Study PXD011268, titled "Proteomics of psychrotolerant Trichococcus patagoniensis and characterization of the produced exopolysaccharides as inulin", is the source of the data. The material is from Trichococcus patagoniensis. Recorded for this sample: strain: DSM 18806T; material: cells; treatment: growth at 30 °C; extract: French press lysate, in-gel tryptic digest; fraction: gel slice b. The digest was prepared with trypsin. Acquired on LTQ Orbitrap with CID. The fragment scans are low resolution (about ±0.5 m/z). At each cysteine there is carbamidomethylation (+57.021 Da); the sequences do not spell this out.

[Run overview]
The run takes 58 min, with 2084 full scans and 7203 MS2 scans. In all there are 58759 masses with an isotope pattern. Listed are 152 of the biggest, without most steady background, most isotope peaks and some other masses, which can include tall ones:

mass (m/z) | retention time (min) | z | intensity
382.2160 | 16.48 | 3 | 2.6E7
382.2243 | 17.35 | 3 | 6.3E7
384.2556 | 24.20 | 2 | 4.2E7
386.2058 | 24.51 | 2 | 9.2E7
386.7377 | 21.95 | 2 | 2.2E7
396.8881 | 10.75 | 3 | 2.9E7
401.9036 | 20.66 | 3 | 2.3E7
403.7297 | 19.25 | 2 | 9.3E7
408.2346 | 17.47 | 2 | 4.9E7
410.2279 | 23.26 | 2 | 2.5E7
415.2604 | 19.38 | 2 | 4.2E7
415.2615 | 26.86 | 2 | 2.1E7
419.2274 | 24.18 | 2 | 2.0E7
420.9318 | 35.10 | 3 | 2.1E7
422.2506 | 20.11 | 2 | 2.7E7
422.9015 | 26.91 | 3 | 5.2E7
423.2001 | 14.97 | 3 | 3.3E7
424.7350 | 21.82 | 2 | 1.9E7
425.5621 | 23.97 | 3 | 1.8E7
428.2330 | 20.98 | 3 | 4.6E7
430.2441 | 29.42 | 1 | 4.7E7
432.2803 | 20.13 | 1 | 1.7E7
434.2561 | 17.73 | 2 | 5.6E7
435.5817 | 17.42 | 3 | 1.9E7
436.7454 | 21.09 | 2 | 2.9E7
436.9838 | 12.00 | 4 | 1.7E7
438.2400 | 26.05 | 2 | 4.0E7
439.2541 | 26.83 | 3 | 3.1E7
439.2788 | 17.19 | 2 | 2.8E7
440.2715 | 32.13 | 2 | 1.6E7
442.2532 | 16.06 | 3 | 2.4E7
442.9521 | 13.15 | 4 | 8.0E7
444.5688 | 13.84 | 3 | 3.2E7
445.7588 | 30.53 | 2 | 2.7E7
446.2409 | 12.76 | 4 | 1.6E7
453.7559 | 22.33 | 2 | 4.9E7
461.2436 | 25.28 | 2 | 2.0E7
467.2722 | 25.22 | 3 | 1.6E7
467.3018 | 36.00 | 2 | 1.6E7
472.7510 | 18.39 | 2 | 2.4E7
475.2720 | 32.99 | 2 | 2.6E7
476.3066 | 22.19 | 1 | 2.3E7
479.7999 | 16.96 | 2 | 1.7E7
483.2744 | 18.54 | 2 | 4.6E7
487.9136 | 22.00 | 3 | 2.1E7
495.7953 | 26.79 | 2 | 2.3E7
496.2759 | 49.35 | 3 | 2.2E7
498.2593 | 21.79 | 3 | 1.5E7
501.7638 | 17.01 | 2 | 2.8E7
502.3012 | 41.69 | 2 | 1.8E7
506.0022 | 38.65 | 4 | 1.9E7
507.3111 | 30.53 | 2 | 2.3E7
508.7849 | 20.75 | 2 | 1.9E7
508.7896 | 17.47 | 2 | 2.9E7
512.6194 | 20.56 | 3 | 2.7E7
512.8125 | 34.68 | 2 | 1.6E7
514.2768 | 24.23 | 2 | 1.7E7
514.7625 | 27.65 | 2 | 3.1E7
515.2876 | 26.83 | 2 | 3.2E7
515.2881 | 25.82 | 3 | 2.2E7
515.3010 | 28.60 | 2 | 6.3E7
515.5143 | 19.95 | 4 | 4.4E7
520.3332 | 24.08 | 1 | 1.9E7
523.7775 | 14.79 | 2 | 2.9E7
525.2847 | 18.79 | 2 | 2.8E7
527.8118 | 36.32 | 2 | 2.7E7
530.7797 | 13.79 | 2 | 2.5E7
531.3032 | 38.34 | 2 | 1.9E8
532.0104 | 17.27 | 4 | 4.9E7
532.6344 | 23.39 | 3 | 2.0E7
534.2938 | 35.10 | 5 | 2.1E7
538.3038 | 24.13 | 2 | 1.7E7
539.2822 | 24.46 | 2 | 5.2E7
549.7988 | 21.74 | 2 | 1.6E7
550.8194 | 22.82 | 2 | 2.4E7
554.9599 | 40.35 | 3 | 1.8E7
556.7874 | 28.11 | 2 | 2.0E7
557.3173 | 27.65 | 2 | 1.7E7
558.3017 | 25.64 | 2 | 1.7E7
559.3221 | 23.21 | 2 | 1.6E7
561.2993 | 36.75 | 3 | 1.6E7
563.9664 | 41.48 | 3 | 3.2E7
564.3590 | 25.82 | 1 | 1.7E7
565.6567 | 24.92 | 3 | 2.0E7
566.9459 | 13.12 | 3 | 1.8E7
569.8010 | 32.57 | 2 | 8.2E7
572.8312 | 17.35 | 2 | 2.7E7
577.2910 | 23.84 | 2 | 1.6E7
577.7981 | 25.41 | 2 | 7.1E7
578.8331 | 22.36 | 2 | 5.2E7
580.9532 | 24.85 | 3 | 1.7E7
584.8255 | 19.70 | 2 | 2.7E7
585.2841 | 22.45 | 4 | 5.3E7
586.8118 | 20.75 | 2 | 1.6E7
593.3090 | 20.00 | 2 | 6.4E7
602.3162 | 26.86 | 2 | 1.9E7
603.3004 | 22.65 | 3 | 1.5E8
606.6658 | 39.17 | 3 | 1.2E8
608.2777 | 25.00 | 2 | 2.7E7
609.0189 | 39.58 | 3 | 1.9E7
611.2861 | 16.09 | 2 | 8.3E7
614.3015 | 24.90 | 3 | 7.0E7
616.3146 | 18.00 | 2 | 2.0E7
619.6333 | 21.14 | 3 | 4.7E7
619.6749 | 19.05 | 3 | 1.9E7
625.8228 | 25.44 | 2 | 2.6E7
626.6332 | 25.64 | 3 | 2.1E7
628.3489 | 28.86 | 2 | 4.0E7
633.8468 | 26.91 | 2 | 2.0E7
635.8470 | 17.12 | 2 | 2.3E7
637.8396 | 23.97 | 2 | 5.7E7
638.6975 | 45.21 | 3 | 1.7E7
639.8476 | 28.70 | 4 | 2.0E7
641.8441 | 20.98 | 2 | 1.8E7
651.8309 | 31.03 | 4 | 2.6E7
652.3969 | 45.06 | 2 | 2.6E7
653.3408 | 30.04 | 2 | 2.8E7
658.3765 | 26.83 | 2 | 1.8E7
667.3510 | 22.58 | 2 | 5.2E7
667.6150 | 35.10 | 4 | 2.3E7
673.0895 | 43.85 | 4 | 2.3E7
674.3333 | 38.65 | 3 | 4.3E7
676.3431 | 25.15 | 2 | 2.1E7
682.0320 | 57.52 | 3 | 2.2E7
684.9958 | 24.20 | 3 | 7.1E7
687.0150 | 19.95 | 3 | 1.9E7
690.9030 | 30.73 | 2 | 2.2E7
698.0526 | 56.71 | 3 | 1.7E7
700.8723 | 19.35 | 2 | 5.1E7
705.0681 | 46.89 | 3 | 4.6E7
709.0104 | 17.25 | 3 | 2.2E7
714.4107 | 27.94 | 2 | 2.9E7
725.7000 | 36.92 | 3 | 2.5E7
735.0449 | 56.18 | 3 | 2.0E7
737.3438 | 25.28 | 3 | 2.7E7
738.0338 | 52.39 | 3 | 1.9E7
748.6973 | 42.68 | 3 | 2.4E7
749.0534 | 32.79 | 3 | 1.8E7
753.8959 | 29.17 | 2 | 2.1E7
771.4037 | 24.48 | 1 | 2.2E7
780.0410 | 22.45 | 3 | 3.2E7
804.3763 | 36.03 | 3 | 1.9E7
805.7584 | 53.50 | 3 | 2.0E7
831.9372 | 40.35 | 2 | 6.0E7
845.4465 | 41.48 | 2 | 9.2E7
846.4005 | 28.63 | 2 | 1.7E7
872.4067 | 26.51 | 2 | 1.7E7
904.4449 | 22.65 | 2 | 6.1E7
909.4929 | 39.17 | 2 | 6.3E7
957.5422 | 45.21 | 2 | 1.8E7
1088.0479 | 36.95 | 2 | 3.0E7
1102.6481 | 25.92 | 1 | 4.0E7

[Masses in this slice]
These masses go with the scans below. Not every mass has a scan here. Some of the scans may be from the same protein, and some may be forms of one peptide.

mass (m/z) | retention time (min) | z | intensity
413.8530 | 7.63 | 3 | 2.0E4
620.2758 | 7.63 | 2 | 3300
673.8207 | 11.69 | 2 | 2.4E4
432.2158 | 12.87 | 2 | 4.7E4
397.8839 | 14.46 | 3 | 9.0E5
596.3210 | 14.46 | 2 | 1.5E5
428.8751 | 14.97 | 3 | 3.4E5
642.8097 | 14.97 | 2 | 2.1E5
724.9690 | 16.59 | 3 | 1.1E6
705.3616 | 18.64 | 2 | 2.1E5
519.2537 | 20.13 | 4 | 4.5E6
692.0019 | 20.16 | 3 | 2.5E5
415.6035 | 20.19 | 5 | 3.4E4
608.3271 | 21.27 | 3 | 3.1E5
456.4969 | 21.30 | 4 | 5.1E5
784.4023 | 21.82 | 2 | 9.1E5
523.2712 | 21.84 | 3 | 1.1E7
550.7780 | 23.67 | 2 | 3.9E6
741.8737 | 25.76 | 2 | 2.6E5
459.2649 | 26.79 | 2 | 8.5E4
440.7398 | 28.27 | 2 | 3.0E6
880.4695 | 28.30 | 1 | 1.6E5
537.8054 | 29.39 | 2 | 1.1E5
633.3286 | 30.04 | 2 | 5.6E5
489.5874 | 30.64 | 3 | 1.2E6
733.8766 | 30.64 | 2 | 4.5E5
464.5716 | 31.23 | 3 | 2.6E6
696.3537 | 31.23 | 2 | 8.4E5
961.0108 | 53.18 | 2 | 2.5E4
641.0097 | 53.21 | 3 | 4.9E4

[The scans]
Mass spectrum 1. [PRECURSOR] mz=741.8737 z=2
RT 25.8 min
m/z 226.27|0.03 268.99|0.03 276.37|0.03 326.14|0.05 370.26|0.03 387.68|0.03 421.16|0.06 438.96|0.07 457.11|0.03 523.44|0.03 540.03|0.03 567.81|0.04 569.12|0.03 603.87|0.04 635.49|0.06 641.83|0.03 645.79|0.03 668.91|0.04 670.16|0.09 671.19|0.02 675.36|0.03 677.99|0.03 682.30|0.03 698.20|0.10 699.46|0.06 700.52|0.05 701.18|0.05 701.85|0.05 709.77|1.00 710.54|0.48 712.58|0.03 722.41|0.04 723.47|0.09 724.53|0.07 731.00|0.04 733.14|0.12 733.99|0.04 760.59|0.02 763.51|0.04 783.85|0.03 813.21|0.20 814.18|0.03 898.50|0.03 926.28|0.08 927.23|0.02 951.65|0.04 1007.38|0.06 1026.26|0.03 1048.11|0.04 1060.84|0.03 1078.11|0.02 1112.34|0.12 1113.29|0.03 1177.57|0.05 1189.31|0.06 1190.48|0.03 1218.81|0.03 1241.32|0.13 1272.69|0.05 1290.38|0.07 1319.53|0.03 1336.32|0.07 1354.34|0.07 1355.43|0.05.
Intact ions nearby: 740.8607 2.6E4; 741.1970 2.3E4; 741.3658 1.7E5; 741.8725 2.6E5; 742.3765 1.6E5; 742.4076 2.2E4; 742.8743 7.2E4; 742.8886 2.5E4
Peak labels: y3 +YM[Oxidation]K at 457.11 | y6 +NNQ at 813.21 | y7 +I at 926.28 | y8 +W at 1112.34 | y9 +E at 1241.32 | y10 +L at 1354.34 | b5 at 670.16 | b8 +NNQ at 1026.26 | b9 +Y at 1189.31 | y3-H2O at 438.96 | b4-NH3 at 540.03 | b10-NH3 at 1319.53 | b5+i at 671.19 | y6+i at 814.18 | y7+i at 927.23 | y8+i at 1113.29 | b9+i at 1190.48 | y10+i at 1355.43
Likeliest peptide: KLEWINNQYM[Oxidation]K, probability 99%
From: Glutamate--tRNA ligase (gltX, A0A2T5IJI4)

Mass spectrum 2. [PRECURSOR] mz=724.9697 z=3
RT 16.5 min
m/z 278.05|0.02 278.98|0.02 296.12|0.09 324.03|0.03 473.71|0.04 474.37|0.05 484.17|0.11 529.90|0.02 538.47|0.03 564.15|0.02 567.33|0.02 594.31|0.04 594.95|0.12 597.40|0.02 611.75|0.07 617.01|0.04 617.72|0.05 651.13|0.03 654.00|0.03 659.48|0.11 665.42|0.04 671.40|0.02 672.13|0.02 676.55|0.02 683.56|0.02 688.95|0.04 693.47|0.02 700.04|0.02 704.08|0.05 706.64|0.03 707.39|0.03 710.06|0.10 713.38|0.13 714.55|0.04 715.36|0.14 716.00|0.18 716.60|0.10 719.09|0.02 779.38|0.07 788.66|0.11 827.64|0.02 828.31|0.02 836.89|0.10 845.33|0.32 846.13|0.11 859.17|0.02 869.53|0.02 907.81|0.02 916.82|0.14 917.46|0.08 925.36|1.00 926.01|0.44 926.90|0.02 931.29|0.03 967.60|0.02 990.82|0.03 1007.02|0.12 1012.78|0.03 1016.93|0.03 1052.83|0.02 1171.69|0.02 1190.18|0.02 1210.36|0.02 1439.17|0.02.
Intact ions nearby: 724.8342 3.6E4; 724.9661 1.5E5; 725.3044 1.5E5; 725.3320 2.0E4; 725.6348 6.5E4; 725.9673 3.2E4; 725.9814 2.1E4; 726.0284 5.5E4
Peak labels: y7^2 at 473.71 | y8^2 +E at 538.47 | y9^2 +L at 594.95 | y10^2 +E at 659.48 | y12^2 +EE at 788.66 | y14^2 +CN at 925.36 | y15^2 +Y at 1007.02 | b2 +CY at 324.03 | b3 +C at 484.17 | y12-H2O^2 at 779.38 | b5-NH3 at 710.06 | b15-H2O^2 at 990.82 | a2 at 296.12 | y6 or y13^2 at 845.33 | y14-NH3^2 or y14-H2O^2 at 916.82 | parent-H2O^3 at 719.09
Likeliest peptide: CYCNEEELETEREQQR, probability 99%
From: Glutamate--tRNA ligase (gltX, A0A2T5IJI4)

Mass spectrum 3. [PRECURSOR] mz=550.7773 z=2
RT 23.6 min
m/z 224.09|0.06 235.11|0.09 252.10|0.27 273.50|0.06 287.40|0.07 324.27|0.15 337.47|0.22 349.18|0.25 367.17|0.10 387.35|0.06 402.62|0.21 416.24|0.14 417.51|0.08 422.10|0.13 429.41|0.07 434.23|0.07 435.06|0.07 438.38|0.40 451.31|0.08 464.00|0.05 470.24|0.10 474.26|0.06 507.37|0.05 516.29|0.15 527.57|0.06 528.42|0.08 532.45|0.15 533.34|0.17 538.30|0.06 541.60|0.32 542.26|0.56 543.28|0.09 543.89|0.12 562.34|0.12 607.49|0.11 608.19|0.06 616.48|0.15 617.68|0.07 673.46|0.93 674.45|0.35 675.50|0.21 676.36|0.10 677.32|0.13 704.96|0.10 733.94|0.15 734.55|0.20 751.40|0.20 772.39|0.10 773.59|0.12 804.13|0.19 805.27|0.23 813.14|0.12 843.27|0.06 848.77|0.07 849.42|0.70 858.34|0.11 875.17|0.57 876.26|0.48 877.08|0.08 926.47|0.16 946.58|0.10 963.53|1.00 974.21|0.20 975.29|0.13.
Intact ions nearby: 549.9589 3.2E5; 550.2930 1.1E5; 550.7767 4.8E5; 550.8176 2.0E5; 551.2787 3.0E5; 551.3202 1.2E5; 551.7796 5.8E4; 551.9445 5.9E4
Peak labels: y5 at 677.32 | y6 +G at 734.55 | y7 +D at 849.42 | y8 +N at 963.53 | b2 +HN at 252.10 | b3 +D at 367.17 | b8 at 926.47 | b2-NH3 at 235.11 | b3-H2O at 349.18 | a2 at 224.09 | parent-H2O^2 at 542.26
Likeliest peptide: HNDGEFIIR, probability 99%
From: Glutamate--tRNA ligase (gltX, A0A2T5IJI4)

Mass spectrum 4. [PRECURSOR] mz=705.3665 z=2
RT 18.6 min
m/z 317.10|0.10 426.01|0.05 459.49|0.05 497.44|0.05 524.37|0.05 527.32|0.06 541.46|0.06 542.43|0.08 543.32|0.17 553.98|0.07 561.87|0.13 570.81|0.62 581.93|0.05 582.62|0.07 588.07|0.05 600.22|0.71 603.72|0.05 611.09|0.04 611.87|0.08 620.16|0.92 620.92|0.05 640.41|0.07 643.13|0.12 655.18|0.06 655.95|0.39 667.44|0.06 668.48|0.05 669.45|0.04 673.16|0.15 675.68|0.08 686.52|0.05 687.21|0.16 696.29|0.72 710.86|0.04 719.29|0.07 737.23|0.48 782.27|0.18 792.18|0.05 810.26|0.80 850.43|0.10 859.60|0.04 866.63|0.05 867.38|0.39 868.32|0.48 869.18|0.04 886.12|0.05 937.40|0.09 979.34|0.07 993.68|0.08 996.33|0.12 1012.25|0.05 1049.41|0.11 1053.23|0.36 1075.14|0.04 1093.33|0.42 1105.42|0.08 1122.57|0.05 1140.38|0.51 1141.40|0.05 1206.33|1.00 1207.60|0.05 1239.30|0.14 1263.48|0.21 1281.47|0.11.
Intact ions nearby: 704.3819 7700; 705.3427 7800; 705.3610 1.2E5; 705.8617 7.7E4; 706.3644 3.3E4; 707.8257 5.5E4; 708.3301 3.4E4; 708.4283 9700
Peak labels: y3 +IGK at 317.10 | y5 +PE at 543.32 | y6 +G at 600.22 | y7 +H at 737.23 | y8 +M at 868.32 | y9 +Q at 996.33 | y10 +G at 1053.23 | y11 +S at 1140.38 | y11^2 at 570.81 | y12 +V at 1239.30 | y12^2 at 620.16 | y13^2 +A at 655.95 | b7 at 673.16 | b8 +H at 810.26 | b9 +G at 867.38 | b11 +PE at 1093.33 | b12 +I at 1206.33 | b13 +G at 1263.48 | y7-H2O at 719.29 | y9-NH3 at 979.34 | y11-H2O^2 at 561.87 | b7-H2O at 655.18 | b8-H2O at 792.18 | a8 at 782.27 | parent-H2O^2 at 696.29 | y8+i at 869.18 | y11+i at 1141.40
Likeliest peptide: VAVSGQMHGPEIGK, probability 99%
From: Glutamate--tRNA ligase (gltX, A0A2T5IJI4)

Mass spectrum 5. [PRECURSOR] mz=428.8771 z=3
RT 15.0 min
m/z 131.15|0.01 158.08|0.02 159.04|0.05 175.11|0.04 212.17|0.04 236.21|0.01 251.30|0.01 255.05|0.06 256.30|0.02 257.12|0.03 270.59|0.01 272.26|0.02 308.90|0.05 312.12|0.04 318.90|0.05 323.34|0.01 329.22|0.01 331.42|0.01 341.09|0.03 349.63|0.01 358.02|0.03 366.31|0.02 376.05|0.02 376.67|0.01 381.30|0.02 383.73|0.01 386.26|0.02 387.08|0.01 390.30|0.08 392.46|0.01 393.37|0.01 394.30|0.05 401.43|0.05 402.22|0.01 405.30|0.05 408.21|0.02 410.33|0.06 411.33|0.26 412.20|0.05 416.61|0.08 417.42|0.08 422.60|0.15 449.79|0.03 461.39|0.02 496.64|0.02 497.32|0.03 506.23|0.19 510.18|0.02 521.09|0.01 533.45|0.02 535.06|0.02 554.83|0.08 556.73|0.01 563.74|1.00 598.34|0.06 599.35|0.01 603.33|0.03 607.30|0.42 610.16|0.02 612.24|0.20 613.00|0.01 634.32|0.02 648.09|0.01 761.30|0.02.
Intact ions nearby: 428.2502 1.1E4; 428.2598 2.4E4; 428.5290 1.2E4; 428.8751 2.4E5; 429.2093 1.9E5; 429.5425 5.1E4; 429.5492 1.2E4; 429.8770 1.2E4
Peak labels: y1 +R at 175.11 | y3 +TE at 405.30 | y7^2 at 449.79 | y9^2 +DI at 563.74 | y10^2 +S at 607.30 | b2 +AS at 159.04 | y1-NH3 at 158.08 | y8^2 or b5-H2O at 506.23
Likeliest peptide: ASDIHLDQTER, probability 99%
From: Type IV pilus assembly protein PilB (C8U37_102104, A0A2T5IQA5)

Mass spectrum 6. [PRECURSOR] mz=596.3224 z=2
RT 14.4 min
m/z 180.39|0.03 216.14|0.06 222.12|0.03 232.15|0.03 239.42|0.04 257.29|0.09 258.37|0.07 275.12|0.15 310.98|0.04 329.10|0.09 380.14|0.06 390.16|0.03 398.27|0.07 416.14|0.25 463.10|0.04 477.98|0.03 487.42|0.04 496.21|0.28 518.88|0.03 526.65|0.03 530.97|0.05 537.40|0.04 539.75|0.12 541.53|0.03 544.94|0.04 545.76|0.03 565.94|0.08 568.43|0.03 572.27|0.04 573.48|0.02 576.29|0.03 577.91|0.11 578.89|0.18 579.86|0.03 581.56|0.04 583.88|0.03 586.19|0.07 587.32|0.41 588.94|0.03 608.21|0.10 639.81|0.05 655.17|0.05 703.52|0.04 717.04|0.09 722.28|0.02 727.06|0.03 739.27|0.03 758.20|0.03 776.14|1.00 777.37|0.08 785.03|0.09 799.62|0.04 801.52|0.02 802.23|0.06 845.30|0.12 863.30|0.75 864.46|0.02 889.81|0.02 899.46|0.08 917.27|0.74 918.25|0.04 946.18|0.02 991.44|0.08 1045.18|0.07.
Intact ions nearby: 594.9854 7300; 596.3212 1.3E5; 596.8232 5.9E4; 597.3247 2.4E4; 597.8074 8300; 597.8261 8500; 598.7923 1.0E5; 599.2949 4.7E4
Peak labels: y2 +QK at 275.12 | y3 +D at 390.16 | y5 +AF at 608.21 | y7 +PA at 776.14 | y8 +S at 863.30 | y9 +K at 991.44 | y10^2 +S at 539.75 | b3 +LSK at 329.10 | b4 +S at 416.14 | b5^2 +P at 257.29 | b7 +AA at 655.17 | b9 +FD at 917.27 | y7-H2O at 758.20 | y8-H2O at 845.30 | b4-H2O at 398.27 | b9-H2O at 899.46 | b5-NH3 or y9^2 at 496.21 | parent-H2O^2 at 587.32 | y8+i at 864.46 | b9+i at 918.25
Likeliest peptide: LSKSPAAFDQK, probability 99%
From: Glutamate--tRNA ligase (gltX, A0A2T5IJI4)

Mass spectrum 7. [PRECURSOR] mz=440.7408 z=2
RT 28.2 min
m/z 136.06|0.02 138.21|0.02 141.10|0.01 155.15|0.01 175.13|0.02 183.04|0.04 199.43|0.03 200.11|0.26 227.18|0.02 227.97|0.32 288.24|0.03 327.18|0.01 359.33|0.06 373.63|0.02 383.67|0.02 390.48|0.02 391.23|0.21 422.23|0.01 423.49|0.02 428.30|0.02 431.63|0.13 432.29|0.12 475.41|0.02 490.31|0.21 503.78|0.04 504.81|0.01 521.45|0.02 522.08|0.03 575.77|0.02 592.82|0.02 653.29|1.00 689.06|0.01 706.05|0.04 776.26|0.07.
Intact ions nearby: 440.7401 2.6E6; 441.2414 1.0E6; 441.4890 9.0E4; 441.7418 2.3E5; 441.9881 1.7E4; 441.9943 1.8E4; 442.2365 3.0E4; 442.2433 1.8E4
Peak labels: y2 +IR at 288.24 | y3 +A at 359.33 | y4 +M at 490.31 | y5 +Y at 653.29 | y6^2 +L at 383.67 | b2 +NL at 227.97 | b3 +Y at 391.23 | b4 +M at 522.08 | a2 at 200.11 | parent-H2O^2 at 431.63
Likeliest peptide: NLYMAIR, probability 99%
From: Glutamate--tRNA ligase (gltX, A0A2T5IJI4)

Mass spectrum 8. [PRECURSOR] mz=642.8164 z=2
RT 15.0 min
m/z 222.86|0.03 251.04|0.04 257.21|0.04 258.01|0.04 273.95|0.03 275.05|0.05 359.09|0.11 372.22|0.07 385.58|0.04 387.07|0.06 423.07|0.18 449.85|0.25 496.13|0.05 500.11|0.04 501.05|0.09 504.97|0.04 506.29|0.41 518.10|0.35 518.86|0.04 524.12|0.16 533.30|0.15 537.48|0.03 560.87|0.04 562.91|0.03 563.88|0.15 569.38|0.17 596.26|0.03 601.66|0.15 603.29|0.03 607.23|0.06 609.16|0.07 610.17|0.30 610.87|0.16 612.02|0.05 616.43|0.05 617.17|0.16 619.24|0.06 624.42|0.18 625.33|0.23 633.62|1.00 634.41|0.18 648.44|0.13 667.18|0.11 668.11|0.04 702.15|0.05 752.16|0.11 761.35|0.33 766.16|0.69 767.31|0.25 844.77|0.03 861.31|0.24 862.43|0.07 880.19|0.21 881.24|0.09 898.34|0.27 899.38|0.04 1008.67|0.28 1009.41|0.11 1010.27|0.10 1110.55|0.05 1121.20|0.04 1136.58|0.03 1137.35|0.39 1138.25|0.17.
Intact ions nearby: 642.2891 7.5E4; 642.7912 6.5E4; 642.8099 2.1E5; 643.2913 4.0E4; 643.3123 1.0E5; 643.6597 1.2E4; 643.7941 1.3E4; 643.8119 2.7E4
The same neutral mass as scan 5, in a different charge state and at about the same time. Shared peaks include that scan's y7^2, y9^2 and y10^2.
Peak labels: y4 at 533.30 | y5 +D at 648.44 | y6 +L at 761.35 | y7 +H at 898.34 | y7^2 at 449.85 | y8^2 +I at 506.29 | y9^2 +D at 563.88 | y10^2 +S at 607.23 | b3 +ASD at 273.95 | b5 +IH at 524.12 | b7 +LD at 752.16 | b8 +Q at 880.19 | b10 +TE at 1110.55 | b6-H2O at 619.24 | a4 at 359.09 | a5 at 496.13 | a6 at 609.16 | parent-H2O^2 at 633.62 | b8+i at 881.24 | y7+i at 899.38
Likeliest peptide: ASDIHLDQTER, probability 99%
From: Type IV pilus assembly protein PilB (C8U37_102104, A0A2T5IQA5)

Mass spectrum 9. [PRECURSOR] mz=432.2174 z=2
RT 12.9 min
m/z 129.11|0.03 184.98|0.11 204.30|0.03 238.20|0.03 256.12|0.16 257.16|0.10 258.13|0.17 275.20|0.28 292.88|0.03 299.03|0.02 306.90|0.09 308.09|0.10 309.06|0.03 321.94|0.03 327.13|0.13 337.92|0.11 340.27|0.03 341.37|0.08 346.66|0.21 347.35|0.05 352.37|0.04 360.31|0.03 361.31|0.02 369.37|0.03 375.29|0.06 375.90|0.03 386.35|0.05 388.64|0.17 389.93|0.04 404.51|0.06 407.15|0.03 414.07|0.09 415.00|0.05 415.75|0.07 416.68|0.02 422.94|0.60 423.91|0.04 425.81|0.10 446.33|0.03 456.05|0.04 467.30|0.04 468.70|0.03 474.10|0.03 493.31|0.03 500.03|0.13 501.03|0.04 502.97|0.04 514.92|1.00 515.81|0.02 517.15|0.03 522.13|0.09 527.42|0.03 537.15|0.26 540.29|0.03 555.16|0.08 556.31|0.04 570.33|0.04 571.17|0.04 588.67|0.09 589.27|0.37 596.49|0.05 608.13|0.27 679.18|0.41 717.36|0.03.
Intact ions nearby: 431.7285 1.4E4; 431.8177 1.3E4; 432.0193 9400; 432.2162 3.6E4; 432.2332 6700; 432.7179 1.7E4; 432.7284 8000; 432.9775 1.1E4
Compared with scan 6, this peptide measures about 328.21 Da lighter. The peaks in common include that scan's y2 and y5. Shifted by that mass: scan 6's b7 to 327.13 (b4 here), b9 to 589.27 (b6 here).
Peak labels: y2 +QK at 275.20 | y4 +FD at 537.15 | y5 +A at 608.13 | y6 +A at 679.18 | y7^2 +P at 388.64 | b2 +SP at 184.98 | b3 +A at 256.12 | b4 +A at 327.13 | b5 +F at 474.10 | b6 +D at 589.27 | b7 +Q at 717.36 | y2-NH3 at 258.13 | b3-H2O at 238.20 | parent-H2O^2 at 422.94
Likeliest peptide: SPAAFDQK, probability 99%
From: Glutamate--tRNA ligase (gltX, A0A2T5IJI4)

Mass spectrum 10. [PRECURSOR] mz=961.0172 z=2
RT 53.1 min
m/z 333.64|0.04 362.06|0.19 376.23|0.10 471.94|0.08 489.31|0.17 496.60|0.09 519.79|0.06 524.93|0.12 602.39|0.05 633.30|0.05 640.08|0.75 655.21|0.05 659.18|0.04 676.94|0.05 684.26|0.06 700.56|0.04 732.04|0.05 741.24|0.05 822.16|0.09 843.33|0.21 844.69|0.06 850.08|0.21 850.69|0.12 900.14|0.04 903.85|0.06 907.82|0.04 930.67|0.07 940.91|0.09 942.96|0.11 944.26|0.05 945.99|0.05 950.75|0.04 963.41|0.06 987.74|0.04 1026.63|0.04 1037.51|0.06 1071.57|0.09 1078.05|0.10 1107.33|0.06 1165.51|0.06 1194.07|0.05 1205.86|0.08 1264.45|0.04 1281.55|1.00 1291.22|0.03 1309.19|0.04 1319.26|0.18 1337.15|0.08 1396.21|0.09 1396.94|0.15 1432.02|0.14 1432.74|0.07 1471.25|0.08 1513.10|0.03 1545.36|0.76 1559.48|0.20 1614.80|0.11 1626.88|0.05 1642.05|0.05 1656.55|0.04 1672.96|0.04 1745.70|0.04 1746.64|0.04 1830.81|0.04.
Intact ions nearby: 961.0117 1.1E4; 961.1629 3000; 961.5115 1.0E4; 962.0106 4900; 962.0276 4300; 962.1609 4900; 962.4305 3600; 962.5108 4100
Peak labels: y3 +SNR at 376.23 | y4 +L at 489.31 | y5 +L at 602.39 | y7 +QL at 843.33 | y9 +ID at 1071.57 | y11 +PL at 1281.55 | y13 +YD at 1559.48 | b3 +[Gln->pyro-Glu]-QHI at 362.06 | b4 +Y at 524.93 | b5 +D at 640.08 | b7 +PL at 850.08 | b8 +I at 963.41 | b9 +D at 1078.05 | b11 +QL at 1319.26 | b12 +L at 1432.74 | b13 +L at 1545.36 | y4-NH3 at 471.94 | y11-NH3 at 1264.45 | b14-H2O at 1614.80 | a7 at 822.16
Likeliest peptide: [Gln->pyro-Glu]-QHIYDPLIDQLLLSNR, probability 99%
From: Glutamate--tRNA ligase (gltX, A0A2T5IJI4)

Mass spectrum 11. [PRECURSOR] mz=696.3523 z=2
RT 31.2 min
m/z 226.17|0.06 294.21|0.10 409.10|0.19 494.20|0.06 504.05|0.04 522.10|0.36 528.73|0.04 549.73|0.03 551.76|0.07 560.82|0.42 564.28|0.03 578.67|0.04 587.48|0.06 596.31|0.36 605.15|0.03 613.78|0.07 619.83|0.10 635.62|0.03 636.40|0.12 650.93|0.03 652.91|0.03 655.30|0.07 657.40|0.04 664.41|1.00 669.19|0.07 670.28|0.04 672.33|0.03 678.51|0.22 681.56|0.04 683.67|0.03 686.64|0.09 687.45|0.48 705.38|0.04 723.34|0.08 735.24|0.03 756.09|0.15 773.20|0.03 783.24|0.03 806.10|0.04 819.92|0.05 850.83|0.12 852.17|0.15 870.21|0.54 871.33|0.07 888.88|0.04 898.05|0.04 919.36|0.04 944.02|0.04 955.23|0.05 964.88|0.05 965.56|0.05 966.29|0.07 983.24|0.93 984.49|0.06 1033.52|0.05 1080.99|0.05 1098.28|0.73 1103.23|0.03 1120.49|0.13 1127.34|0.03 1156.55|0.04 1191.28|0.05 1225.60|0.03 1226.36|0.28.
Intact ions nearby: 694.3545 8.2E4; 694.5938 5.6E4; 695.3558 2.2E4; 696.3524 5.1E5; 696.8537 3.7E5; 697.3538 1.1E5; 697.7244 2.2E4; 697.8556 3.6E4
Peak labels: y2 +KM[Oxidation] at 294.21 | y5 +FLD at 669.19 | y6 +S at 756.09 | y7 +N at 870.21 | y8 +L at 983.24 | y9 +H at 1120.49 | y9^2 at 560.82 | y10 +A at 1191.28 | y10^2 at 596.31 | b6 at 636.40 | b7 +S at 723.34 | b10 +FLD at 1098.28 | b11 +K at 1226.36 | a5 at 494.20 | b4 or y3 at 409.10 | y4 or b5 at 522.10 | b8-H2O or y7-H2O at 852.17 | parent-H2O^2 at 687.45 | y5+i at 670.28 | y7+i at 871.33
Likeliest peptide: SLAHLNSFLDKM[Oxidation], probability 99%
From: Glutamate--tRNA ligase (gltX, A0A2T5IJI4)

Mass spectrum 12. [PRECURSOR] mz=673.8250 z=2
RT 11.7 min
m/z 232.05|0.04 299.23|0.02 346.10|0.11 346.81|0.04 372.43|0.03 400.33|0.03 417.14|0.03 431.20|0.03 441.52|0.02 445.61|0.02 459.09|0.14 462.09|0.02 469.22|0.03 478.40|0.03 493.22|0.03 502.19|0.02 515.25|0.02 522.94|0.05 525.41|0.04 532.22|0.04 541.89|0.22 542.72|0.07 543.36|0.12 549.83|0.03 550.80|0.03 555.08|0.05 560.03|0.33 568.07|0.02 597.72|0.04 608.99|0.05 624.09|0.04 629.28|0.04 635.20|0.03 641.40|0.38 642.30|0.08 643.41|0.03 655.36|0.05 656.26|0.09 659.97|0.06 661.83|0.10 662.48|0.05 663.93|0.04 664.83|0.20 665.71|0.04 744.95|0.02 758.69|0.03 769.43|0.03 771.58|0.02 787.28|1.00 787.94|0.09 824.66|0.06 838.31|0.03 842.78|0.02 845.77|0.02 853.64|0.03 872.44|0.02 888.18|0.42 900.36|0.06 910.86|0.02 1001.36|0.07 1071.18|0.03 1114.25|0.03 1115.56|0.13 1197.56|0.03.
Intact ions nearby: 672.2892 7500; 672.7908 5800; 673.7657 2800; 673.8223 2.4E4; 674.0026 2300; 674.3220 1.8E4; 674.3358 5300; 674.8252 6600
Peak labels: y7 at 787.28 | y8 +T at 888.18 | y9 +L at 1001.36 | y10 +N at 1115.56 | b2 +CA at 232.05 | b3 +N at 346.10 | b4 +L at 459.09 | b5 +T at 560.03 | b8 +PSQ at 872.44 | y7-H2O at 769.43 | b5-NH3 at 543.36 | a4 at 431.20 | a5 at 532.22 | parent-H2O^2 at 664.83
Likeliest peptide: CANLTPSQQAEK, probability 99%
From: Glutamate--tRNA ligase (gltX, A0A2T5IJI4)

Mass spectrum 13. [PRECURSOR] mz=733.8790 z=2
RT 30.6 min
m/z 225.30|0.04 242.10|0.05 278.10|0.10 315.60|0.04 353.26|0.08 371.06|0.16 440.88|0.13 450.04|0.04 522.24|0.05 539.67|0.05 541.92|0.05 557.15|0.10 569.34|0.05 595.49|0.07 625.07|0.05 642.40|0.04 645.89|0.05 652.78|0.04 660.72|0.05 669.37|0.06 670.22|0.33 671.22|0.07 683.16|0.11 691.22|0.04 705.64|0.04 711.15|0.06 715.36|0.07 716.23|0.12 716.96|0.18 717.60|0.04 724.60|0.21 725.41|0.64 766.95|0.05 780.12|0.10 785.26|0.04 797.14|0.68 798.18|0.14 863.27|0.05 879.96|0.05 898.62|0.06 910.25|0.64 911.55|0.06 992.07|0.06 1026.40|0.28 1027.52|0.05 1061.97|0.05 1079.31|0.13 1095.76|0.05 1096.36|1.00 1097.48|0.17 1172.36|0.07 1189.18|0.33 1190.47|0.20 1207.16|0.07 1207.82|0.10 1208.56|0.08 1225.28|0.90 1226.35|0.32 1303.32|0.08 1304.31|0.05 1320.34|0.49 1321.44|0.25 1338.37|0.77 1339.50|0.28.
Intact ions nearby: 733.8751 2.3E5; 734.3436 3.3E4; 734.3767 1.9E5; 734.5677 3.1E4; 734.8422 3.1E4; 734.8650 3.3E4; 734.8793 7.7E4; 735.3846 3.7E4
Compared with scan 1, this peptide measures about 15.99 Da lighter. The peaks in common include scan 1's b5 and b8. Moved by the same mass: scan 1's y3 to 440.88, y6 to 797.14, y7 to 910.25, y8 to 1096.36, y9 to 1225.28.
Peak labels: y2 +MK at 278.10 | y3 +Y at 440.88 | y5 +NQ at 683.16 | y6 +N at 797.14 | y7 +I at 910.25 | y8 +W at 1096.36 | y9 +E at 1225.28 | y10 +L at 1338.37 | b2 +KL at 242.10 | b3 +E at 371.06 | b4 +W at 557.15 | b5 +I at 670.22 | b8 +NNQ at 1026.40 | b10 +YM at 1320.34 | y6-NH3 at 780.12 | y8-NH3 at 1079.31 | b9-NH3 at 1172.36 | parent-H2O^2 at 724.60 | b5+i at 671.22 | y6+i at 798.18 | b8+i at 1027.52 | y8+i at 1097.48 | y9+i at 1226.35 | y10+i at 1339.50
Likeliest peptide: KLEWINNQYMK, probability 99%
From: Glutamate--tRNA ligase (gltX, A0A2T5IJI4)

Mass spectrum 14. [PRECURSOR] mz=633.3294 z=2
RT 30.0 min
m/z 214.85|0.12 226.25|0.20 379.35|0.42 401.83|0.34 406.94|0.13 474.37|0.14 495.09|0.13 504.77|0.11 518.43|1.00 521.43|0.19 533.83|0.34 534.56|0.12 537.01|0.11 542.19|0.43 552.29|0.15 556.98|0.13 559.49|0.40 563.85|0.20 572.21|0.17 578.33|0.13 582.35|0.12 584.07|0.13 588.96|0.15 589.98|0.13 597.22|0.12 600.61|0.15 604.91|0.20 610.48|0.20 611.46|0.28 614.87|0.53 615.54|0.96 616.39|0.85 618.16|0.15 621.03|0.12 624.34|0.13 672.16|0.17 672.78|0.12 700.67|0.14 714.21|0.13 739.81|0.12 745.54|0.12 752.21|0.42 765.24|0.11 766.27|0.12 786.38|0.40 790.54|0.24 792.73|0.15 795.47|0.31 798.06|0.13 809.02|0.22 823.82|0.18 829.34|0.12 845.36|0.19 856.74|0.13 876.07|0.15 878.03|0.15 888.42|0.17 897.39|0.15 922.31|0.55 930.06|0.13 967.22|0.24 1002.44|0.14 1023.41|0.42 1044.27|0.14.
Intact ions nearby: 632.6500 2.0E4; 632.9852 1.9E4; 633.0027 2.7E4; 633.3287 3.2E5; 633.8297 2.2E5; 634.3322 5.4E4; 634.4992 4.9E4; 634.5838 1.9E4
Peak labels: y3 +FGR at 379.35 | y8 at 922.31 | y9 +T at 1023.41 | b5 at 572.21 | b7 +TI at 786.38 | parent-H2O^2 at 624.34
Likeliest peptide: NQTIDTITFGR, probability 65%
From: Type IV pilus assembly protein PilB (C8U37_102104, A0A2T5IQA5), if the peptide is right

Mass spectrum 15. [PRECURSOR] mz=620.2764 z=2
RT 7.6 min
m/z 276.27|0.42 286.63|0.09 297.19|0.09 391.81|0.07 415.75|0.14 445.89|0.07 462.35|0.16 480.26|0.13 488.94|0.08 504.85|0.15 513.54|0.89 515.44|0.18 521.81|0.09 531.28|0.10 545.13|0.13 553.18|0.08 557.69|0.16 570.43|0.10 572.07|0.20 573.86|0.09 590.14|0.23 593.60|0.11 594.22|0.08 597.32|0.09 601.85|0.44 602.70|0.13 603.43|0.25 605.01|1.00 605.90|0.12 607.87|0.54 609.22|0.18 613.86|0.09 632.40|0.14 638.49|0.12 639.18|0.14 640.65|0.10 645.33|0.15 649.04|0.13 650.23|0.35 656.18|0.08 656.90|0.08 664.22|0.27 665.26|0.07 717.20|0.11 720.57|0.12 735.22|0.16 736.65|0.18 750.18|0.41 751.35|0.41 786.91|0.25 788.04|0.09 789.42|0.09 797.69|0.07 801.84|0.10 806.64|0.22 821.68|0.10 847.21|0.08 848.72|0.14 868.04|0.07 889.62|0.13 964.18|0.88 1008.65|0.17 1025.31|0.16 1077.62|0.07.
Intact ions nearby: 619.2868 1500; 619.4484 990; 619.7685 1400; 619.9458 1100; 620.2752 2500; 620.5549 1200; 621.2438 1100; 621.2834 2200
Peak labels: y2 +TR at 276.27 | y4 +AD at 462.35 | y8 at 1025.31 | y8^2 at 513.54 | b8 at 964.18 | y7-H2O at 847.21
Likeliest peptide: TICKDCADTR, probability 70%
From: Type IV pilus assembly protein PilB (C8U37_102104, A0A2T5IQA5), if the peptide is right

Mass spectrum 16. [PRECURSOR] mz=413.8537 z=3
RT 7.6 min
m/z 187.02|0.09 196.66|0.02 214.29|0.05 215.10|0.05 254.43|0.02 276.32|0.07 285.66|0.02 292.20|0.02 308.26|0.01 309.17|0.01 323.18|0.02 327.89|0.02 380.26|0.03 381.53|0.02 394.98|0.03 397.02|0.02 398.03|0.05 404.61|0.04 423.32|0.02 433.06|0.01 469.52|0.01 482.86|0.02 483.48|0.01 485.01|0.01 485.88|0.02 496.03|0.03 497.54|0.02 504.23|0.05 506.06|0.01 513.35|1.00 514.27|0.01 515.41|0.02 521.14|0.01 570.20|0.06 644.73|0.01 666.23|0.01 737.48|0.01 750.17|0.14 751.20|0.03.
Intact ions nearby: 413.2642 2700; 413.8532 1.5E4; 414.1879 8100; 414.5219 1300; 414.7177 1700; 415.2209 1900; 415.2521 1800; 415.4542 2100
Peak labels: y2 +TR at 276.32 | y8^2 at 513.35 | b2 +TI at 215.10 | b8^2 at 482.86 | y8-H2O^2 at 504.23 | a2 at 187.02
Likeliest peptide: TICKDCADTR, probability 99%
From: Type IV pilus assembly protein PilB (C8U37_102104, A0A2T5IQA5)

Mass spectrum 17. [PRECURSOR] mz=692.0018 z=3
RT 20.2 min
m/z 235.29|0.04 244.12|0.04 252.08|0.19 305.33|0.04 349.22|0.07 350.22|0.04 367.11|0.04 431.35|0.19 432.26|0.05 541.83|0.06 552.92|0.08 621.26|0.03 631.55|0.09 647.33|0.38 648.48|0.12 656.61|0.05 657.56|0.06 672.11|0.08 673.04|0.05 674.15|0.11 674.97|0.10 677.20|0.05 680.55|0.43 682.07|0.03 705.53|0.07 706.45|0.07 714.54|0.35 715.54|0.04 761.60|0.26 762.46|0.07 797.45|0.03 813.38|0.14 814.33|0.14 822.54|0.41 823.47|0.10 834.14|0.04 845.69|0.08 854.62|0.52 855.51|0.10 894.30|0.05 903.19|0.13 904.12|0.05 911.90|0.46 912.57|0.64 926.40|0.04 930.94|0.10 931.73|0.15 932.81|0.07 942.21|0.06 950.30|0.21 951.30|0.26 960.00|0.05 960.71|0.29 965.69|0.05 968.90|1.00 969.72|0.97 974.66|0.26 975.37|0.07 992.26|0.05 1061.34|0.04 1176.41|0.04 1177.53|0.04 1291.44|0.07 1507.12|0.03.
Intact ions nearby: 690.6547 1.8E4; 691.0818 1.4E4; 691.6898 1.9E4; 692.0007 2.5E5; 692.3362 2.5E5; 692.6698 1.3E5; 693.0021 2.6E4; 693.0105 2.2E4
Relative to scan 3, the neutral mass is about 973.44 Da heavier. Recurring here: that scan's b2, b3 and b8.
Peak labels: y3 +QKR at 431.35 | y5 +TD at 647.33 | y10^2 at 631.55 | y12^2 +FI at 761.60 | y14^2 +GE at 854.62 | y15^2 +D at 911.90 | y16^2 +N at 968.90 | b2 +HN at 252.08 | b3 +D at 367.11 | b7 at 813.38 | b8 +I at 926.40 | b9^2 +R at 541.83 | b12^2 +TED at 714.54 | b14^2 +TD at 822.54 | b16^2 +QK at 950.30 | y15-H2O^2 at 903.19 | y16-H2O^2 at 960.00 | b3-H2O at 349.22 | y3+i at 432.26 | y5+i at 648.48
Likeliest peptide: HNDGEFIIRTEDTDQKR, probability 99%
From: Glutamate--tRNA ligase (gltX, A0A2T5IJI4)

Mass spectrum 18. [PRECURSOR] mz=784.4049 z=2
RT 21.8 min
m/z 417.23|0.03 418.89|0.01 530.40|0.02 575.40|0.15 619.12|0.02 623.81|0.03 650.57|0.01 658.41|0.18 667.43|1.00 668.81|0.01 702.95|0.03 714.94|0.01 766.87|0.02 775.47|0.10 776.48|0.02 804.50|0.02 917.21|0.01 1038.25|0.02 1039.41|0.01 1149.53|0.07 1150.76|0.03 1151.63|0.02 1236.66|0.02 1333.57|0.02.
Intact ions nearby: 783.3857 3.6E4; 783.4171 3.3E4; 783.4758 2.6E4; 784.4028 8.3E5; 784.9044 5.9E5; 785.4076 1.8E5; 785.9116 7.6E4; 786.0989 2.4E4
Peak labels: y4 at 417.23 | y5 +I at 530.40 | y6 +H at 667.43 | y11 at 1149.53 | y11^2 at 575.40 | y12^2 +S at 619.12 | y14^2 +AP at 702.95 | y13-H2O^2 at 658.41 | parent-H2O^2 at 775.47
Likeliest peptide: YAPSPTGNLHIGNAR, probability 99%
From: Glutamate--tRNA ligase (gltX, A0A2T5IJI4)

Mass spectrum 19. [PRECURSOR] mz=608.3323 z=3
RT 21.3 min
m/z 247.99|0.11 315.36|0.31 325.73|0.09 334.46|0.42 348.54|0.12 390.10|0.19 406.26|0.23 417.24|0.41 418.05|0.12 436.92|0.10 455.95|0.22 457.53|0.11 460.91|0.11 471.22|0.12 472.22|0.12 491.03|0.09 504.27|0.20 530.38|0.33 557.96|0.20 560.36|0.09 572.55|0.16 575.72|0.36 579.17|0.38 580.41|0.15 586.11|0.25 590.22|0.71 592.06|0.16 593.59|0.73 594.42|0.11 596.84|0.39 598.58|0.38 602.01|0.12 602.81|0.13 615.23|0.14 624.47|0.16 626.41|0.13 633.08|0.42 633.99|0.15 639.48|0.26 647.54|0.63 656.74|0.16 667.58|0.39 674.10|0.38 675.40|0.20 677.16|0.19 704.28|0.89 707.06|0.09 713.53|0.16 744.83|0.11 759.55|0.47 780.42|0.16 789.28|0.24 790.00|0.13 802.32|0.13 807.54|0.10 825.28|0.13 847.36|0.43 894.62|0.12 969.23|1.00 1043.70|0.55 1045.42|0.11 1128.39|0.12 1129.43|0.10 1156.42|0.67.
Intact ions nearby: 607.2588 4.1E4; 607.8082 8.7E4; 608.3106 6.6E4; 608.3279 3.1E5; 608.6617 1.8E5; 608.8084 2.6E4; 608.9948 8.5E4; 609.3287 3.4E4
Peak labels: y4 at 417.24 | y5 +I at 530.38 | y6^2 +H at 334.46 | y7 +L at 780.42 | y8 +N at 894.62 | b8^2 at 436.92 | b10 +GN at 1043.70 | b11^2 +L at 579.17 | b12^2 +H at 647.54 | b13^2 +I at 704.28 | b16^2 +GNA at 825.28 | b4-H2O at 472.22 | y11^2 or y16^3 at 575.72 | y13^2 or y6 at 667.58 | y4+i at 418.05
Likeliest peptide: VRYAPSPTGNLHIGNAR, probability 99%
From: Glutamate--tRNA ligase (gltX, A0A2T5IJI4)

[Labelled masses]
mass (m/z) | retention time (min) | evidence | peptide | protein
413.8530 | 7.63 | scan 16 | TICKDCADTR | Type IV pilus assembly protein PilB (A0A2T5IQA5)
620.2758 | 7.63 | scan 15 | TICKDCADTR (uncertain) | Type IV pilus assembly protein PilB (A0A2T5IQA5), if the peptide is right
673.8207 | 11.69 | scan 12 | CANLTPSQQAEK | gltX
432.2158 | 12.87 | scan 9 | SPAAFDQK | gltX
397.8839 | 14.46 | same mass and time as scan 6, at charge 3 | LSKSPAAFDQK | gltX
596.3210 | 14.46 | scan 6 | LSKSPAAFDQK | gltX
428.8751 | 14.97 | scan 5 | ASDIHLDQTER | Type IV pilus assembly protein PilB (A0A2T5IQA5)
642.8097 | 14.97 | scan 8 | ASDIHLDQTER | Type IV pilus assembly protein PilB (A0A2T5IQA5)
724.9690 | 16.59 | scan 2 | CYCNEEELETEREQQR | gltX
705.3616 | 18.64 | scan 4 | VAVSGQMHGPEIGK | gltX
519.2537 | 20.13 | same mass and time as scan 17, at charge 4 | HNDGEFIIRTEDTDQKR | gltX
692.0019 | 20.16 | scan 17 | HNDGEFIIRTEDTDQKR | gltX
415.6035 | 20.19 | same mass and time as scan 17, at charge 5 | HNDGEFIIRTEDTDQKR | gltX
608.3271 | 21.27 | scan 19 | VRYAPSPTGNLHIGNAR | gltX
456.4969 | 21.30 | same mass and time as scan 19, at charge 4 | VRYAPSPTGNLHIGNAR | gltX
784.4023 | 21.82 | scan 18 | YAPSPTGNLHIGNAR | gltX
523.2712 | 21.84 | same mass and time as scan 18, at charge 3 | YAPSPTGNLHIGNAR | gltX
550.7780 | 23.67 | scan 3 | HNDGEFIIR | gltX
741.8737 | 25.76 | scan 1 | KLEWINNQYM[Oxidation]K | gltX
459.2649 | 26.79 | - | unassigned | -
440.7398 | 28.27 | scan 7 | NLYMAIR | gltX
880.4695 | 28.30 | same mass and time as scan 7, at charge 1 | NLYMAIR | gltX
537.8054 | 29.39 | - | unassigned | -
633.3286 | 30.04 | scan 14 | NQTIDTITFGR (uncertain) | Type IV pilus assembly protein PilB (A0A2T5IQA5), if the peptide is right
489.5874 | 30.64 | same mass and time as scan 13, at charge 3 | KLEWINNQYMK | gltX
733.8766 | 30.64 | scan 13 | KLEWINNQYMK | gltX
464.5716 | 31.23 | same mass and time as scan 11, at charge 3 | SLAHLNSFLDKM[Oxidation] | gltX
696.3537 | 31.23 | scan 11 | SLAHLNSFLDKM[Oxidation] | gltX
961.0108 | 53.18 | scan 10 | [Gln->pyro-Glu]-QHIYDPLIDQLLLSNR | gltX
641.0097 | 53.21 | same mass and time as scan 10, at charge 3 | [Gln->pyro-Glu]-QHIYDPLIDQLLLSNR | gltX

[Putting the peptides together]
- Scans 1, 2, 3, 4, 6, 7, 9, 10, 11, 12, 13, 17, 18 and 19: 13 peptides of Glutamate--tRNA ligase (gltX, A0A2T5IJI4). These scans cover residues 7-23, 34-50, 89-104, 108-123, 135-146, 311-332, 448-468 and 478-489 of its 489 residues.
- Scans 5, 8 and 16: 2 peptides of Type IV pilus assembly protein PilB (C8U37_102104, A0A2T5IQA5). These scans cover residues 175-185 and 431-440 of its 541 residues. Scans 14 and 15 may belong here too.